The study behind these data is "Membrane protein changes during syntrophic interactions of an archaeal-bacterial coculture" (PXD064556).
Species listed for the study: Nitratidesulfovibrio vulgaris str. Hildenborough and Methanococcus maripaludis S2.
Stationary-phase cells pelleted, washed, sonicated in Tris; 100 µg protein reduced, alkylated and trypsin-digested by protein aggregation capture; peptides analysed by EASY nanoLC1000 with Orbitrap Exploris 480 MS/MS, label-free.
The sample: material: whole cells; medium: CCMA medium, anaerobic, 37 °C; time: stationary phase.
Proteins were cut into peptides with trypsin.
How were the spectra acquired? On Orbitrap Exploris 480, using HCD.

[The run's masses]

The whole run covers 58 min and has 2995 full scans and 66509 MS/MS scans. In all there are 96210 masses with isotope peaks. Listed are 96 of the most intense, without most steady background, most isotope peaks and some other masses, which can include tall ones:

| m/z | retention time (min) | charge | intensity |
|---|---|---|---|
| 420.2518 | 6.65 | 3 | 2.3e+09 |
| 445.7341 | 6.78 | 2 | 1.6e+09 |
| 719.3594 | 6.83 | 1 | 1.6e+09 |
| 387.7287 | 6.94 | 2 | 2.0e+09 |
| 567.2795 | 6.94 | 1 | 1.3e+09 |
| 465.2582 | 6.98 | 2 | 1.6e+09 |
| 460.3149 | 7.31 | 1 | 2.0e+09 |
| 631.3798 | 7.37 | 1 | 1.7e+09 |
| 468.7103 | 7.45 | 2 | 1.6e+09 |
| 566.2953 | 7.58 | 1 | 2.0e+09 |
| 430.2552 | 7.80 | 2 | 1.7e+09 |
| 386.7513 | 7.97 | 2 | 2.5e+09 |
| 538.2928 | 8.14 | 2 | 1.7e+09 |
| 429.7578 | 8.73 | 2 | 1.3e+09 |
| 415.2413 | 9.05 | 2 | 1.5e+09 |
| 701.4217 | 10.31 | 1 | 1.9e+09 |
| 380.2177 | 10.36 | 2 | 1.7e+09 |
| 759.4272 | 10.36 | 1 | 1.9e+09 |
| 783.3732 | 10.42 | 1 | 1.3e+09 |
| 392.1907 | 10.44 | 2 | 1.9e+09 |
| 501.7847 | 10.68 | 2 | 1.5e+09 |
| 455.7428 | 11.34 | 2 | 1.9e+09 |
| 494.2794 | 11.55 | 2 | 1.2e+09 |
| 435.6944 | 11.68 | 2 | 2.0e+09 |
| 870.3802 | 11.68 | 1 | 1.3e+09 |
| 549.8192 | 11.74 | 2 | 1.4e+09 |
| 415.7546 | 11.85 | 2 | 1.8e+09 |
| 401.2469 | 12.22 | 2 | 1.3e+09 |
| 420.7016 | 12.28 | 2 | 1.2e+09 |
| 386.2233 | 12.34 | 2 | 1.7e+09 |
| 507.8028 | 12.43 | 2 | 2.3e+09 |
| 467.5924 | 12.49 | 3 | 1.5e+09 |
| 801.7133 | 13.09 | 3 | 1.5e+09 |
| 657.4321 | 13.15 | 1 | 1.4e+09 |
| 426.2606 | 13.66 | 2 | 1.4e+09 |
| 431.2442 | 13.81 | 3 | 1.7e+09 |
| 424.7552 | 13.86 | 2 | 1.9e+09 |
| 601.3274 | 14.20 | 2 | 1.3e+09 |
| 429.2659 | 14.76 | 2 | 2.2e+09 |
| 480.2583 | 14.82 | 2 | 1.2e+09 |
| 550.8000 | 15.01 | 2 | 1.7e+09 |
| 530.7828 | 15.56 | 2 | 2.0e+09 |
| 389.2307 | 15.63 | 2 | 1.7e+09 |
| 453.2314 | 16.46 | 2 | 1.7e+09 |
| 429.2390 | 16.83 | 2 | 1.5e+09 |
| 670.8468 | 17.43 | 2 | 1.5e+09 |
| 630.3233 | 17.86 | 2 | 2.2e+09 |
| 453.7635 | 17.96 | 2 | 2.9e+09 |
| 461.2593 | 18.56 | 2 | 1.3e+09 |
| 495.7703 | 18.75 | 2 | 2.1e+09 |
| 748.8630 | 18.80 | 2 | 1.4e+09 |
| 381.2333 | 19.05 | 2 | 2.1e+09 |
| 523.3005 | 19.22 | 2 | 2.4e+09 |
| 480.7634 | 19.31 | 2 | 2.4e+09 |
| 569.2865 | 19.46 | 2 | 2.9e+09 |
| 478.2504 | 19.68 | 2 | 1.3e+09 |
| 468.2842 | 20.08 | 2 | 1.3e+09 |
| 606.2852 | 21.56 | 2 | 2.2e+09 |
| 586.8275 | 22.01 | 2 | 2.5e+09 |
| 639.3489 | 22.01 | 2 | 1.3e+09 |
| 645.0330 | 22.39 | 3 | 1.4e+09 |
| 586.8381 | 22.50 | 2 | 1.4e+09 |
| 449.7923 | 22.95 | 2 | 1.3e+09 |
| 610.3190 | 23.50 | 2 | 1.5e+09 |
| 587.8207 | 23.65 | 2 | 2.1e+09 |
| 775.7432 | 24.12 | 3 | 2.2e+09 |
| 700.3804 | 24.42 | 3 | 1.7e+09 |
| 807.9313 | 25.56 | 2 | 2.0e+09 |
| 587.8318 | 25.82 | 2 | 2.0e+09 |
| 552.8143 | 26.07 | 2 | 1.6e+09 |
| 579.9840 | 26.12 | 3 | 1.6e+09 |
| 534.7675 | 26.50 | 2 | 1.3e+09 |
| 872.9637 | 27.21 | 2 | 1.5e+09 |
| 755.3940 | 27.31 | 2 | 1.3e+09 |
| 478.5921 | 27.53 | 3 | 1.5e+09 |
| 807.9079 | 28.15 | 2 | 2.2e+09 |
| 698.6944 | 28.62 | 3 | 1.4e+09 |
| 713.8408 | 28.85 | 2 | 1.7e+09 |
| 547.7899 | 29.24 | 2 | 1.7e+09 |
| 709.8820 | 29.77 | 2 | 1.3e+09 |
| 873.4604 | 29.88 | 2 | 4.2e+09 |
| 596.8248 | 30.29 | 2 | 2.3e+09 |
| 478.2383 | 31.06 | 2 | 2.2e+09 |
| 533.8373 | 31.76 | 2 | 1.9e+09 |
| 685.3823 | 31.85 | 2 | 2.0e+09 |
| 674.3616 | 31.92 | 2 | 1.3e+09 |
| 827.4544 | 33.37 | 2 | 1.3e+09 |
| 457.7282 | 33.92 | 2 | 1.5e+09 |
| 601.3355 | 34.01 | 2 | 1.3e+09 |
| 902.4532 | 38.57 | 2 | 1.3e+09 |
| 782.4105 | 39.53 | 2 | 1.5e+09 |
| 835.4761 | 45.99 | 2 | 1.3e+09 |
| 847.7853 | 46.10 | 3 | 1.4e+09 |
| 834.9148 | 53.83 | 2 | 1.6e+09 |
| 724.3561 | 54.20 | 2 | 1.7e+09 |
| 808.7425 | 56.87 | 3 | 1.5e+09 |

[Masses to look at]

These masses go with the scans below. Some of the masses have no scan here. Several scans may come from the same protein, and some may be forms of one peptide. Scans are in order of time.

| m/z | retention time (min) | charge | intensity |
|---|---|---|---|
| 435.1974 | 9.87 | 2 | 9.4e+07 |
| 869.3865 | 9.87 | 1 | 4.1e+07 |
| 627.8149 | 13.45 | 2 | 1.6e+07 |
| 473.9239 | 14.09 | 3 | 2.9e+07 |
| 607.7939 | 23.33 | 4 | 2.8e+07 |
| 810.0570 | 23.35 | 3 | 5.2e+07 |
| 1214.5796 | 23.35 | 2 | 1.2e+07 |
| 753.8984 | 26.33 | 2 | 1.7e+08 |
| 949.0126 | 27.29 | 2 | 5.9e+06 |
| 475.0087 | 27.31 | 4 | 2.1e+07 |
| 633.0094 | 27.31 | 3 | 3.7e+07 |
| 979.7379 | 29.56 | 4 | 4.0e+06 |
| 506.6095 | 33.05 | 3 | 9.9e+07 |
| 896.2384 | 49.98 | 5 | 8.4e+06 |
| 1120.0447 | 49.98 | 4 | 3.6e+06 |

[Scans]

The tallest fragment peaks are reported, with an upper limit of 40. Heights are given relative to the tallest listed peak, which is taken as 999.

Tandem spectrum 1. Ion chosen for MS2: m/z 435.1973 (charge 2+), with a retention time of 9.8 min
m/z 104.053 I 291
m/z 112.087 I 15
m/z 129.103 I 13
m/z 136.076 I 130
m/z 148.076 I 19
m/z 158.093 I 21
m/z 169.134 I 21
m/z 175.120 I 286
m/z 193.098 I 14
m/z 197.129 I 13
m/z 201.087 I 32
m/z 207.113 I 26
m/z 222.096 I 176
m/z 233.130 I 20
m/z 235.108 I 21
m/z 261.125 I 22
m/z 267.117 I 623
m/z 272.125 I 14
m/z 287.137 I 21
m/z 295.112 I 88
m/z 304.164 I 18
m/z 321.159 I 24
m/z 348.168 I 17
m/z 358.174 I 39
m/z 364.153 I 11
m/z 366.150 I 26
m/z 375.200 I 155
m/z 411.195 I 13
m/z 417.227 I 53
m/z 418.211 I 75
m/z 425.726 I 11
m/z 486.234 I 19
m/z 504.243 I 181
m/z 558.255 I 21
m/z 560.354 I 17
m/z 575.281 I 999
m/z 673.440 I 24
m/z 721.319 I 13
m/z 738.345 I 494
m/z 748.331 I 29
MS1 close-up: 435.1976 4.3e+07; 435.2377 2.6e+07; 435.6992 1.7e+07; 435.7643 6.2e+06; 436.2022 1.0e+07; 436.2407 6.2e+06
Interpreted peaks: y1 +R = 175.120, y2 +E = 304.164, y3 +A = 375.200, y4 +E = 504.243, y5 +A = 575.281, y6 +Y = 738.345, b2 +MY = 295.112, b3 +A = 366.150, y1-NH3 = 158.093, y2-NH3 = 287.137, y3-NH3 = 358.174, y4-H2O = 486.234, y5-NH3 = 558.255, y6-NH3 = 721.319, a2 = 267.117, int AE = 201.087, int YA-CO = 207.113, int YA = 235.108, int AEA = 272.125, int YAE = 364.153, immonium M = 104.053, immonium R-NH3 = 112.087, immonium Y = 136.076
Best hit: MYAEAER
How sure: 0.99

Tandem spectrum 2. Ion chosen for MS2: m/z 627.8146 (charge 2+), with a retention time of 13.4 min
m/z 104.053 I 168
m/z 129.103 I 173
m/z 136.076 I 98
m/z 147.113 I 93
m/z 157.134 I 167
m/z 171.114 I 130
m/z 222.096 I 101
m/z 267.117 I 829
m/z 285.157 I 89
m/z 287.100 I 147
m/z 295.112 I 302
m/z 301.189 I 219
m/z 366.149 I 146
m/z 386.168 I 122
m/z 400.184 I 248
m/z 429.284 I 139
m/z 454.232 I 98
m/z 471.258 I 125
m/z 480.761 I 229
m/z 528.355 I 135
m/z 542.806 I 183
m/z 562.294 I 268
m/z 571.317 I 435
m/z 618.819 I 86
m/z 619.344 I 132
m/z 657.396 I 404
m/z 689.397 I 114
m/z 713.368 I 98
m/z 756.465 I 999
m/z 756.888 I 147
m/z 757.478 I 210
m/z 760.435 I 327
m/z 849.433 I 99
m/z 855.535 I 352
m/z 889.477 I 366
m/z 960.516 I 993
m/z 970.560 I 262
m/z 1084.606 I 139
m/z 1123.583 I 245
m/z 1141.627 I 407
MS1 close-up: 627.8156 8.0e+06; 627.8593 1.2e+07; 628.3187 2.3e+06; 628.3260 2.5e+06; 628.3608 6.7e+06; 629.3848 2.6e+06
Against scan 1, the neutral mass is about 385.23 Da heavier. Shared peaks include that scan's b2 and b3. Moved by the same mass: that scan's y2 to 689.397 (y6 here), y3 to 760.435 (y7 here), y4 to 889.477 (y8 here), y5 to 960.516 (y9 here), y6 to 1123.583 (y10 here).
Interpreted peaks: y1 +K = 147.113, y6 = 689.397, y7 +A = 760.435, y8 +E = 889.477, y9 +A = 960.516, y9^2 = 480.761, y10 +Y = 1123.583, y10^2 = 562.294, b2 +MY = 295.112, b3 +A = 366.149, y1-H2O = 129.103, a2 = 267.117, immonium M = 104.053, immonium Y = 136.076
Best hit: MYAEAERLGSK
How sure: 0.99
Probably mixed in: IGNDVVEVKGPK/2 at m/z 627.86, with b2 = 171.114, b3 = 285.157, y3 = 301.189, b4 = 400.184, y4 = 429.284, y5 = 528.355, y6 = 657.396, y7 = 756.465, y8 = 855.535, y9 = 970.560, y10 = 1084.606, y11 = 1141.627

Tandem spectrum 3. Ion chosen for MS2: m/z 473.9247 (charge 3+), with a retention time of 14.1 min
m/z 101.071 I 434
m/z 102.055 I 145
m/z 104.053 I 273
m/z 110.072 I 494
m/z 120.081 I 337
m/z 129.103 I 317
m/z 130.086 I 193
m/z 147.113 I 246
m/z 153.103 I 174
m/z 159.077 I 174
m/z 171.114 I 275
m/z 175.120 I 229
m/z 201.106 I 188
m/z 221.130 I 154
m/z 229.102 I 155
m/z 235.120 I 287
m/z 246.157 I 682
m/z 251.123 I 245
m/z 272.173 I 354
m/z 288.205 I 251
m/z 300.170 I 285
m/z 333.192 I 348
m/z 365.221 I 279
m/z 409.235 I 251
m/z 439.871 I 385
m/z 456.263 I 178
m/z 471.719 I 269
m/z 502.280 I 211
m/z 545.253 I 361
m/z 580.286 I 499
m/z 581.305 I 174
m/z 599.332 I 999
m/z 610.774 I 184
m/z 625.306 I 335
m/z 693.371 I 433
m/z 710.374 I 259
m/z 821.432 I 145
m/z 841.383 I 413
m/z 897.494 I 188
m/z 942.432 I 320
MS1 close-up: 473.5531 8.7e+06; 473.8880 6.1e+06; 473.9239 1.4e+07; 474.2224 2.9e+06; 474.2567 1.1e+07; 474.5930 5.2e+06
Interpreted peaks: y1 +K = 147.113, y3 +AF = 365.221, y4 +H = 502.280, y5 +P = 599.332, y5^2 = 300.170, y8 +GIQ = 897.494, b2 +TG = 159.077, b6 = 580.286, b7 +I = 693.371, b8 +Q = 821.432, y1-H2O = 129.103, y1-NH3 = 130.086, immonium Q = 101.071, immonium H = 110.072, immonium F = 120.081
Best hit: TGNHLGIQPHAFK
How sure: 0.99
Probably mixed in: TPMFTSESEHPR/3 at m/z 473.55, with y1 = 175.120, y2 = 272.173, y3 = 409.235, y5 = 625.306, y7 = 841.383, y8 = 942.432

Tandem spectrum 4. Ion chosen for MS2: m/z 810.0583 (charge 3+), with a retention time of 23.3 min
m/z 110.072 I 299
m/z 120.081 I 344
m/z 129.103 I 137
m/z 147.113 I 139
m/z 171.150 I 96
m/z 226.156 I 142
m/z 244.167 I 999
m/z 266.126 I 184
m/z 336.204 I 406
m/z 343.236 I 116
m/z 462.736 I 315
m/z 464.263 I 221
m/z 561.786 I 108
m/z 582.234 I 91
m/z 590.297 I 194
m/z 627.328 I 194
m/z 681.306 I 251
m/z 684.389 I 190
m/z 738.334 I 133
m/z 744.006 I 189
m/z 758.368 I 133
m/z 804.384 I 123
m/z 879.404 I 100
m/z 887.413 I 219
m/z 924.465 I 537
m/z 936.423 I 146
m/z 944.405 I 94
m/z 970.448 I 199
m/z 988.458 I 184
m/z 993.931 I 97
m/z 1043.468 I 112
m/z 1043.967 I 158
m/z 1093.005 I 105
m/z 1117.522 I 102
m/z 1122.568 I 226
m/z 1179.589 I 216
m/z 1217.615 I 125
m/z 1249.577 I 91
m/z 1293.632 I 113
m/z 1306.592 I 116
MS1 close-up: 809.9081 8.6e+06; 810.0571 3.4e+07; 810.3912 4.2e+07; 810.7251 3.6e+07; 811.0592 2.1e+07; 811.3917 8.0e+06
Interpreted peaks: y1 +K = 147.113, y2 +P = 244.167, y3 +V = 343.236, y8 = 924.465, y8^2 = 462.736, y10 +PT = 1122.568, y10^2 = 561.786, y11 +G = 1179.589, y11^2 = 590.297, y12 +N = 1293.632, y19^3 = 744.006, b3 +VVH = 336.204, b4 +Q = 464.263, b5 +Y = 627.328, b6 +M = 758.368, b7 +E = 887.413, b8 +T = 988.458, b10 +FN = 1249.577, b11 +G = 1306.592, b18^2 = 1043.468, b19^2 +V = 1093.005, y1-H2O = 129.103, y2-H2O = 226.156, b8-H2O = 970.448, b9-H2O = 1117.522, a2 = 171.150, precursor-NH3^3 = 804.384, int HQ = 266.126, int PSHME = 582.234, int PSHMEV = 681.306, immonium H = 110.072, immonium F = 120.081, b18^2+i = 1043.967
Best hit: VVHQYMETFNGPTPSHMEVPK
How sure: 0.99

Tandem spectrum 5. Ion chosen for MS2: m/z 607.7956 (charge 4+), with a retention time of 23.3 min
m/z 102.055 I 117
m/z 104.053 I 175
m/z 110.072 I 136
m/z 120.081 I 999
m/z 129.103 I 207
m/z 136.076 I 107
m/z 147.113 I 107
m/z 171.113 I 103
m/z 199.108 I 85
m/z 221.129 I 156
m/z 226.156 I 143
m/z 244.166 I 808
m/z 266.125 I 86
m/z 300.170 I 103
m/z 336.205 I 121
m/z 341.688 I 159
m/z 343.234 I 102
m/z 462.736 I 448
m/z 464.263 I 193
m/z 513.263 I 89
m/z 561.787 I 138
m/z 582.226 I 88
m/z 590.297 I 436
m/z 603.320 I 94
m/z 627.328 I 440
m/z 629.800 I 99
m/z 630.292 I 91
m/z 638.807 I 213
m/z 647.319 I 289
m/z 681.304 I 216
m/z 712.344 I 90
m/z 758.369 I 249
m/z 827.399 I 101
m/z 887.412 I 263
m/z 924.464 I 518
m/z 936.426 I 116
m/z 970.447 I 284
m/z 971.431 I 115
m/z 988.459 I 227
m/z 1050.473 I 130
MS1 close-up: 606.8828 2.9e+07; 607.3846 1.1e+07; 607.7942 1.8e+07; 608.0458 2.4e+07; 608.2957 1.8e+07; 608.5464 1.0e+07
Same neutral mass as scan 4, at another charge and at about the same time. The peaks in common include scan 4's b8, y1, y2, y3, y8, y8^2, y10^2 and y11^2.
Interpreted peaks: y1 +K = 147.113, y2 +P = 244.166, y3 +V = 343.234, y5 +ME = 603.320, y8 +PSH = 924.464, y8^2 = 462.736, y9^2 +T = 513.263, y10^2 +P = 561.787, y11^2 +G = 590.297, y12^2 +N = 647.319, b3 +VVH = 336.205, b4 +Q = 464.263, b5 +Y = 627.328, b6 +M = 758.369, b7 +E = 887.412, b8 +T = 988.459, y1-H2O = 129.103, y2-H2O = 226.156, y12-NH3^2 = 638.807, y13-NH3^2 = 712.344, b8-H2O = 970.447, b8-NH3 = 971.431, int PT-CO = 171.113, int PT = 199.108, int HQ = 266.125, int PSHMEV = 681.304, immonium E = 102.055, immonium M = 104.053, immonium H = 110.072, immonium F = 120.081, immonium Y = 136.076
Best hit: VVHQYMETFNGPTPSHMEVPK
How sure: 0.99

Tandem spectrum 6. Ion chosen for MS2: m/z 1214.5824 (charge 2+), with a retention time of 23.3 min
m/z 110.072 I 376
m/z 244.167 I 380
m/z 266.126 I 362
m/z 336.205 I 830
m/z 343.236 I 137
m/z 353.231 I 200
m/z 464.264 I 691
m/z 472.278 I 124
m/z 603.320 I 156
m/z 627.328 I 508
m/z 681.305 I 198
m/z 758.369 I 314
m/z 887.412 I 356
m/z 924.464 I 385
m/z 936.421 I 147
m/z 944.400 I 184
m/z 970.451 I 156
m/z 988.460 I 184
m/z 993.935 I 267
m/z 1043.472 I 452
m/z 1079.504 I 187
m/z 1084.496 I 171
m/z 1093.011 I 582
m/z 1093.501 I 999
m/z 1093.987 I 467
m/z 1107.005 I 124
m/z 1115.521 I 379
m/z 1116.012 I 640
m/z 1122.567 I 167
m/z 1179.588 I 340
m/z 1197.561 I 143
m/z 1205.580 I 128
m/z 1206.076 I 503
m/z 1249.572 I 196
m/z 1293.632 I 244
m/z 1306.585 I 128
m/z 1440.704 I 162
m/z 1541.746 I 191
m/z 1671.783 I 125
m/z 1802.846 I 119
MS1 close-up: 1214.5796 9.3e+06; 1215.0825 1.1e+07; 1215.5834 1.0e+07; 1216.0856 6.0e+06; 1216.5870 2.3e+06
The same neutral mass as scan 4, at another charge and at about the same time. Shared peaks include scan 4's b11, b18^2, y2, y3, y8, y10, y11 and y12.
Interpreted peaks: y2 +PK = 244.167, y3 +V = 343.236, y4 +E = 472.278, y5 +M = 603.320, y8 +PSH = 924.464, y10 +PT = 1122.567, y11 +G = 1179.588, y12 +N = 1293.632, y13 +F = 1440.704, y14 +T = 1541.746, y19^2 = 1115.521, b3 +VVH = 336.205, b4 +Q = 464.264, b5 +Y = 627.328, b6 +M = 758.369, b7 +E = 887.412, b8 +T = 988.460, b10 +FN = 1249.572, b11 +G = 1306.585, b18^2 = 1043.472, y19-NH3^2 = 1107.005, b8-H2O = 970.451, b19-NH3^2 = 1084.496, precursor-H2O^2 = 1205.580, precursor-NH3^2 = 1206.076, int HQ = 266.126, int PSHMEV = 681.305, immonium H = 110.072
Best hit: VVHQYMETFNGPTPSHMEVPK
How sure: 0.99

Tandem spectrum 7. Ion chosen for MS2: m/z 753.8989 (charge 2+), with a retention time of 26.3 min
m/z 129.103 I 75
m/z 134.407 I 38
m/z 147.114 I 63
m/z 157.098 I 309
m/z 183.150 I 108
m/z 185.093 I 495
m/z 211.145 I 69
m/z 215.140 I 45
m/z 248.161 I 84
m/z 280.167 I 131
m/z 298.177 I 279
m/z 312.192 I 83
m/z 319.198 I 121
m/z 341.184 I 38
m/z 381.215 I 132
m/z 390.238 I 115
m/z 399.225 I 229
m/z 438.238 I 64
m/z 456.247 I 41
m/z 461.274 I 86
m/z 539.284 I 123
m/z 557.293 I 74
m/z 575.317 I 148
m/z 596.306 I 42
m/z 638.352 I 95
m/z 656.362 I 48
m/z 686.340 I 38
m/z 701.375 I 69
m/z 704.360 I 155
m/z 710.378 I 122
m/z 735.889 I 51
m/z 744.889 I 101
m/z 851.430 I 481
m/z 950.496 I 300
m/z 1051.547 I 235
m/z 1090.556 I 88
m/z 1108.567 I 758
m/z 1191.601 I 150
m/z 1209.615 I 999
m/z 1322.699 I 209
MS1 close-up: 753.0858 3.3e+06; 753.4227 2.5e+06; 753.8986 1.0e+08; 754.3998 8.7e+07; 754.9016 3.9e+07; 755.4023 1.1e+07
Interpreted peaks: y1 +K = 147.114, y2 +T = 248.161, y3 +A = 319.198, y4 +A = 390.238, y5 +A = 461.274, y6 +N = 575.317, y7 +E = 704.360, y8 +F = 851.430, y9 +V = 950.496, y10 +T = 1051.547, y11 +G = 1108.567, y12 +T = 1209.615, y13 +I = 1322.699, y14^2 +P = 710.378, b2 +SP = 185.093, b3 +I = 298.177, b4 +T = 399.225, b5 +G = 456.247, b6 +T = 557.293, b7 +V = 656.362, y1-H2O = 129.103, y11-H2O = 1090.556, y12-H2O = 1191.601, y12-H2O^2 = 596.306, y14-H2O^2 = 701.375, b3-H2O = 280.167, b4-H2O = 381.215, b5-H2O = 438.238, b6-H2O = 539.284, b7-H2O = 638.352, a2 = 157.098, precursor-H2O^2 = 744.889, int PI-CO = 183.150, int PI = 211.145, int IT = 215.140, int PIT = 312.192
Best hit: SPITGTVFENAAATK
How sure: 0.99

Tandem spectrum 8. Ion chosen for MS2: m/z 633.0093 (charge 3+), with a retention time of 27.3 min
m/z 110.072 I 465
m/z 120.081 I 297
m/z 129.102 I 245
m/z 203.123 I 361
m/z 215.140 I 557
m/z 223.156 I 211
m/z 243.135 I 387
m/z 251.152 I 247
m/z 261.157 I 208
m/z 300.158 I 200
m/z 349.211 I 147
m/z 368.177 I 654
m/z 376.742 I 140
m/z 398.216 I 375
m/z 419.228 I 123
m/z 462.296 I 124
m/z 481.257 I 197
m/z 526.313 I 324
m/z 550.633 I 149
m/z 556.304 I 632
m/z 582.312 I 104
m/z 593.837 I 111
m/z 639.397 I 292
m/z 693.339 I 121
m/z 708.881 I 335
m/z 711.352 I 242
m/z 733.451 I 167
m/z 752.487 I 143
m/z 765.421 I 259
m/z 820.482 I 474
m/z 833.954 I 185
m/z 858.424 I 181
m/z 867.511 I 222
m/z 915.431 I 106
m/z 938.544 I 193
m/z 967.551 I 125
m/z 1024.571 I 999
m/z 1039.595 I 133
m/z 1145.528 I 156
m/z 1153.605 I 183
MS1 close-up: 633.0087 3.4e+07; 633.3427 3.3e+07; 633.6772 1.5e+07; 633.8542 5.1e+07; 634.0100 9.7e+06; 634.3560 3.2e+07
Interpreted peaks: y2 +NK = 261.157, y3 +H = 398.216, y4 +K = 526.313, y5 +I = 639.397, y6 +L = 752.487, y6^2 = 376.742, y7 +D = 867.511, y8 +A = 938.544, y9 +T = 1039.595, y10^2 +F = 593.837, y12^2 +TE = 708.881, y13^2 +I = 765.421, y14^2 +H = 833.954, y14^3 = 556.304, b3 +MVH = 368.177, b4 +I = 481.257, b5 +T = 582.312, b6 +E = 711.352, b7 +F = 858.424, b10 +TAD = 1145.528, y1-H2O = 129.102, b6-H2O = 693.339, a2 = 203.123, int IT = 215.140, int HI-CO = 223.156, int HI = 251.152, immonium H = 110.072, immonium F = 120.081
Best hit: MVHITEFTADLIKHNK
How sure: 0.99
Probably mixed in: LEGFSTAVITTK/2 at m/z 633.86, with b2 = 243.135, b3 = 300.158, y3 = 349.211, y4 = 462.296, y7 = 733.451, y8 = 820.482, y9 = 967.551, y10 = 1024.571

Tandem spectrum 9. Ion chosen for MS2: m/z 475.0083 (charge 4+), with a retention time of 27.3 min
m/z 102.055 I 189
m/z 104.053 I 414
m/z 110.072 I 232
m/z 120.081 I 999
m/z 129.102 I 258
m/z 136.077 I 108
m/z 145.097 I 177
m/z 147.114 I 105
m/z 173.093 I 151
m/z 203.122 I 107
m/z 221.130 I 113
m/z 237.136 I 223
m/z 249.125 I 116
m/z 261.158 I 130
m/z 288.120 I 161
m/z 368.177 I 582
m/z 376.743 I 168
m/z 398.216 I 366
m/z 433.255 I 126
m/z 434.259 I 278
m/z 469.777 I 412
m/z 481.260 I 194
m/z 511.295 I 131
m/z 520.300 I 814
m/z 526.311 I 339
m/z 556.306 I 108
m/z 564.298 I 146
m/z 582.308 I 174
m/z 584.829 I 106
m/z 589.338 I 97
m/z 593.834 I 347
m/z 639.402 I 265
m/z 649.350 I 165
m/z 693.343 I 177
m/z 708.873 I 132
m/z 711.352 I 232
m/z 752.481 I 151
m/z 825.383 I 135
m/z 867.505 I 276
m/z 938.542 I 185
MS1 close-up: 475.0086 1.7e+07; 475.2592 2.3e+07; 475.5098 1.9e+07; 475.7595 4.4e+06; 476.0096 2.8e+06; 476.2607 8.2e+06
Same neutral mass as scan 8, in a different charge state and at about the same time. Recurring here: that scan's y5, y6, y6^2, y7, y8, y10^2, y12^2 and y14^3.
Interpreted peaks: y1 +K = 147.114, y2 +N = 261.158, y3 +H = 398.216, y4 +K = 526.311, y5 +I = 639.402, y6 +L = 752.481, y6^2 = 376.743, y7 +D = 867.505, y7^2 = 434.259, y8 +A = 938.542, y8^2 = 469.777, y9^2 +T = 520.300, y10^2 +F = 593.834, y12^2 +TE = 708.873, y14^3 +HI = 556.306, b3 +MVH = 368.177, b4 +I = 481.260, b5 +T = 582.308, b6 +E = 711.352, y1-H2O = 129.102, y9-H2O^2 = 511.295, y10-H2O^2 = 584.829, y11-H2O^2 = 649.350, b5-H2O = 564.298, b6-H2O = 693.343, a2 = 203.122, int TA-CO = 145.097, int TA = 173.093, int FT-CO = 221.130, int VH = 237.136, int FT = 249.125, int TAD = 288.120, immonium E = 102.055, immonium M = 104.053, immonium H = 110.072, immonium F = 120.081
Best hit: MVHITEFTADLIKHNK
How sure: 0.99

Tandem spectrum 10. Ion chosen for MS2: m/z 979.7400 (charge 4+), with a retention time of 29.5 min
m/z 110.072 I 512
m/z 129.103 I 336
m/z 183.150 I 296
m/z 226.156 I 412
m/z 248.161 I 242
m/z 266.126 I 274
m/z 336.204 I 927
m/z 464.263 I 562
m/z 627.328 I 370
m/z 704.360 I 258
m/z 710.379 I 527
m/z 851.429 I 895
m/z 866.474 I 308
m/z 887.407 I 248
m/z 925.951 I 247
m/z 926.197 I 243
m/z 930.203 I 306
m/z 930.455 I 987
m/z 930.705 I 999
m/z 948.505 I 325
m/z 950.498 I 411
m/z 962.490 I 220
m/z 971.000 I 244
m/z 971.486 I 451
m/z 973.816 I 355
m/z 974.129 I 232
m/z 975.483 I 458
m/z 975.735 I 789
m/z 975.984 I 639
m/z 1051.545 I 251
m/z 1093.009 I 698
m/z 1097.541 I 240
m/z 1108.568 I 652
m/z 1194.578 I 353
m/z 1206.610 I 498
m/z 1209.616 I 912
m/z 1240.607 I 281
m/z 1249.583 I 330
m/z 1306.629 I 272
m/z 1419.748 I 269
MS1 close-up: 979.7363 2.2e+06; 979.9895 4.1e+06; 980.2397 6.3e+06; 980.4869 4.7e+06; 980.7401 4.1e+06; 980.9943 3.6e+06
Relative to scan 5, this peptide measures about 1487.78 Da heavier. Shared peaks include that scan's b3, b4, b5 and b7. Moved by the same mass, divided by the ion's charge: that scan's y8^2 to 1206.610 (y23^2 here).
Interpreted peaks: y2 +TK = 248.161, y7 = 704.360, y8 +F = 851.429, y9 +V = 950.498, y10 +T = 1051.545, y11 +G = 1108.568, y12 +T = 1209.616, y14 +PI = 1419.748, y14^2 = 710.379, y17^2 +PKS = 866.474, y23^2 = 1206.610, y34^4 = 930.203, b3 +VVH = 336.204, b4 +Q = 464.263, b5 +Y = 627.328, b7 +ME = 887.407, b19^2 = 1093.009, y1-H2O = 129.103, precursor-NH3^4 = 975.483, int PK = 226.156, int HQ = 266.126, immonium H = 110.072, y34^4+i = 930.455, y34^4+2i = 930.705, precursor-NH3^4+i = 975.735, precursor-NH3^4+2i = 975.984
Best hit: VVHQYMETFNGPTPSHMEVPKSPITGTVFENAAATK
How sure: 0.90

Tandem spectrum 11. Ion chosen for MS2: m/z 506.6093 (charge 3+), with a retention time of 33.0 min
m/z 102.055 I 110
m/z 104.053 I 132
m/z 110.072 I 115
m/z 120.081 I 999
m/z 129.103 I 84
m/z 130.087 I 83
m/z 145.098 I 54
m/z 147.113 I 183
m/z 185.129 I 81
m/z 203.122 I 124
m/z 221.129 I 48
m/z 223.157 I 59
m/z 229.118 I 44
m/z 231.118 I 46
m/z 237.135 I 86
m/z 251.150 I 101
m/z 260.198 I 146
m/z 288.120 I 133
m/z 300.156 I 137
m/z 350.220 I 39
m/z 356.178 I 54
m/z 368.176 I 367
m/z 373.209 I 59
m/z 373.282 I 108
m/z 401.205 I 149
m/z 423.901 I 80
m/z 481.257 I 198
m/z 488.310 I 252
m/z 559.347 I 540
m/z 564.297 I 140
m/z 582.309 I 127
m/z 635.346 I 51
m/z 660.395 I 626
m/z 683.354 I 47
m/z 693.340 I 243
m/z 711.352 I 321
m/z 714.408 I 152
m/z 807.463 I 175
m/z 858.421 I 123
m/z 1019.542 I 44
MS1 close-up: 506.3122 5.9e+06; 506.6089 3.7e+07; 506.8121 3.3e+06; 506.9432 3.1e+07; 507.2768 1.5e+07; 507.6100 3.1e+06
Against scan 9, this peptide measures about 379.20 Da lighter. Recurring here: scan 9's b3, b4, b5, b6 and y1. Shifted by that mass: that scan's y5 to 260.198 (y2 here), y6 to 373.282 (y3 here), y7 to 488.310 (y4 here), y8 to 559.347 (y5 here).
Interpreted peaks: y1 +K = 147.113, y2 +I = 260.198, y3 +L = 373.282, y4 +D = 488.310, y5 +A = 559.347, y6 +T = 660.395, y7 +F = 807.463, b2 +MV = 231.118, b3 +H = 368.176, b4 +I = 481.257, b5 +T = 582.309, b6 +E = 711.352, b6^2 = 356.178, b7 +F = 858.421, y1-H2O = 129.103, y1-NH3 = 130.087, y9-H2O = 1019.542, y11-H2O^2 = 635.346, b5-H2O = 564.297, b6-H2O = 693.340, a2 = 203.122, a6 = 683.354, int HI-CO = 223.157, int DL = 229.118, int VH = 237.135, int HI = 251.150, int TAD = 288.120, int ADL = 300.156, int VHI = 350.220, int TADL = 401.205, immonium E = 102.055, immonium M = 104.053, immonium H = 110.072, immonium F = 120.081
Best hit: MVHITEFTADLIK
How sure: 0.99

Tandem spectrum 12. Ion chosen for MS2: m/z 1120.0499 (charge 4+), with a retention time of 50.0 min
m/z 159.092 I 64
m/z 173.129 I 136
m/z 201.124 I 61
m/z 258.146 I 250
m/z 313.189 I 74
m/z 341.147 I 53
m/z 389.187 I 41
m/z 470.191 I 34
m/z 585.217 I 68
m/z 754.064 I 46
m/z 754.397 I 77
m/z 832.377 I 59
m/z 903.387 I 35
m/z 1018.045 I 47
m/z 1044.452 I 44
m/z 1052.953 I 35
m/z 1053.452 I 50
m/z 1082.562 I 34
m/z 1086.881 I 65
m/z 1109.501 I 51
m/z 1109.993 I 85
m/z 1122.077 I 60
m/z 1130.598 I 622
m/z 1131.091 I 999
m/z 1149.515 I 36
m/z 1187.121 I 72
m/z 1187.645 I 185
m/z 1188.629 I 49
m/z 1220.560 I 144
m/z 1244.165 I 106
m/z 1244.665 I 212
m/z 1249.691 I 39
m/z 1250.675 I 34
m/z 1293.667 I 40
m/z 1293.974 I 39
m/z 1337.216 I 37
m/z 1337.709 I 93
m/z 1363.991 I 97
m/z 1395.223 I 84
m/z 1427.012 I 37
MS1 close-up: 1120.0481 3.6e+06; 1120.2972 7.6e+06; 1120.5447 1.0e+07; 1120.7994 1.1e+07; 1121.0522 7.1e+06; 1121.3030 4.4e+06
Interpreted peaks: y10 = 1249.691, y18^2 = 1130.598, y18^3 = 754.064, y19^2 +L = 1187.121, y20^2 +N = 1244.165, y21^2 +W = 1337.216, b2 +SL = 201.124, b3 +G = 258.146, b4 +M = 389.187, b10 = 1149.515, b11 +A = 1220.560, b18^2 = 1052.953, b19^2 +L = 1109.501, y18-NH3^2 = 1122.077, b18-NH3^2 = 1044.452, a2 = 173.129, int PDQ = 341.147, int PDQE = 470.191, int PDQED = 585.217, immonium W = 159.092, y18^3+i = 754.397, b18^2+i = 1053.452, b19^2+i = 1109.993, y18^2+i = 1131.091, y20^2+i = 1244.665, y21^2+i = 1337.709
Best hit: SLGMPNPHEWAPDQEDWNLPENWEEILYNGLKERLEK
How sure: 0.90

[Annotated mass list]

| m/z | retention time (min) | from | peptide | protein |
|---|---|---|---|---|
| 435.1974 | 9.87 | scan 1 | MYAEAER | Reductase, iron-sulfur binding subunit, putative (Q72CJ4) |
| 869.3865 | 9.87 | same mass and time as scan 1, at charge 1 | MYAEAER | Reductase, iron-sulfur binding subunit, putative (Q72CJ4) |
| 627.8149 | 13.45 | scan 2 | MYAEAERLGSK | Reductase, iron-sulfur binding subunit, putative (Q72CJ4) |
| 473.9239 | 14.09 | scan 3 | TGNHLGIQPHAFK | Reductase, iron-sulfur binding subunit, putative (Q72CJ4) |
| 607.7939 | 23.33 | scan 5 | VVHQYMETFNGPTPSHMEVPK | Reductase, iron-sulfur binding subunit, putative (Q72CJ4) |
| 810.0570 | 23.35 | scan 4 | VVHQYMETFNGPTPSHMEVPK | Reductase, iron-sulfur binding subunit, putative (Q72CJ4) |
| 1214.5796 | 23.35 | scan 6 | VVHQYMETFNGPTPSHMEVPK | Reductase, iron-sulfur binding subunit, putative (Q72CJ4) |
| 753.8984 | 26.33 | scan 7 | SPITGTVFENAAATK | Reductase, iron-sulfur binding subunit, putative (Q72CJ4) |
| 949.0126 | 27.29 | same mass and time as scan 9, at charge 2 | MVHITEFTADLIKHNK | Reductase, iron-sulfur binding subunit, putative (Q72CJ4) |
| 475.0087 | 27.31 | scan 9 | MVHITEFTADLIKHNK | Reductase, iron-sulfur binding subunit, putative (Q72CJ4) |
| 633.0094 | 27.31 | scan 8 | MVHITEFTADLIKHNK | Reductase, iron-sulfur binding subunit, putative (Q72CJ4) |
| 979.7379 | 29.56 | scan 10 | VVHQYMETFNGPTPSHMEVPKSPITGTVFENAAATK | Reductase, iron-sulfur binding subunit, putative (Q72CJ4) |
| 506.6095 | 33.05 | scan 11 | MVHITEFTADLIK | Reductase, iron-sulfur binding subunit, putative (Q72CJ4) |
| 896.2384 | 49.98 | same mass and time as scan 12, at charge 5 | SLGMPNPHEWAPDQEDWNLPENWEEILYNGLKERLEK | Reductase, iron-sulfur binding subunit, putative (Q72CJ4) |
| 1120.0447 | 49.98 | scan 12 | SLGMPNPHEWAPDQEDWNLPENWEEILYNGLKERLEK | Reductase, iron-sulfur binding subunit, putative (Q72CJ4) |

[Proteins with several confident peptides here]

- Scans 1, 2, 3, 4, 5, 6, 7, 8, 9, 10, 11 and 12: 9 peptides of Reductase, iron-sulfur binding subunit, putative (DVU_1289, Q72CJ4, Nitratidesulfovibrio vulgaris). These scans cover residues 45-81, 208-220, 309-319 and 332-383 of its 536 residues.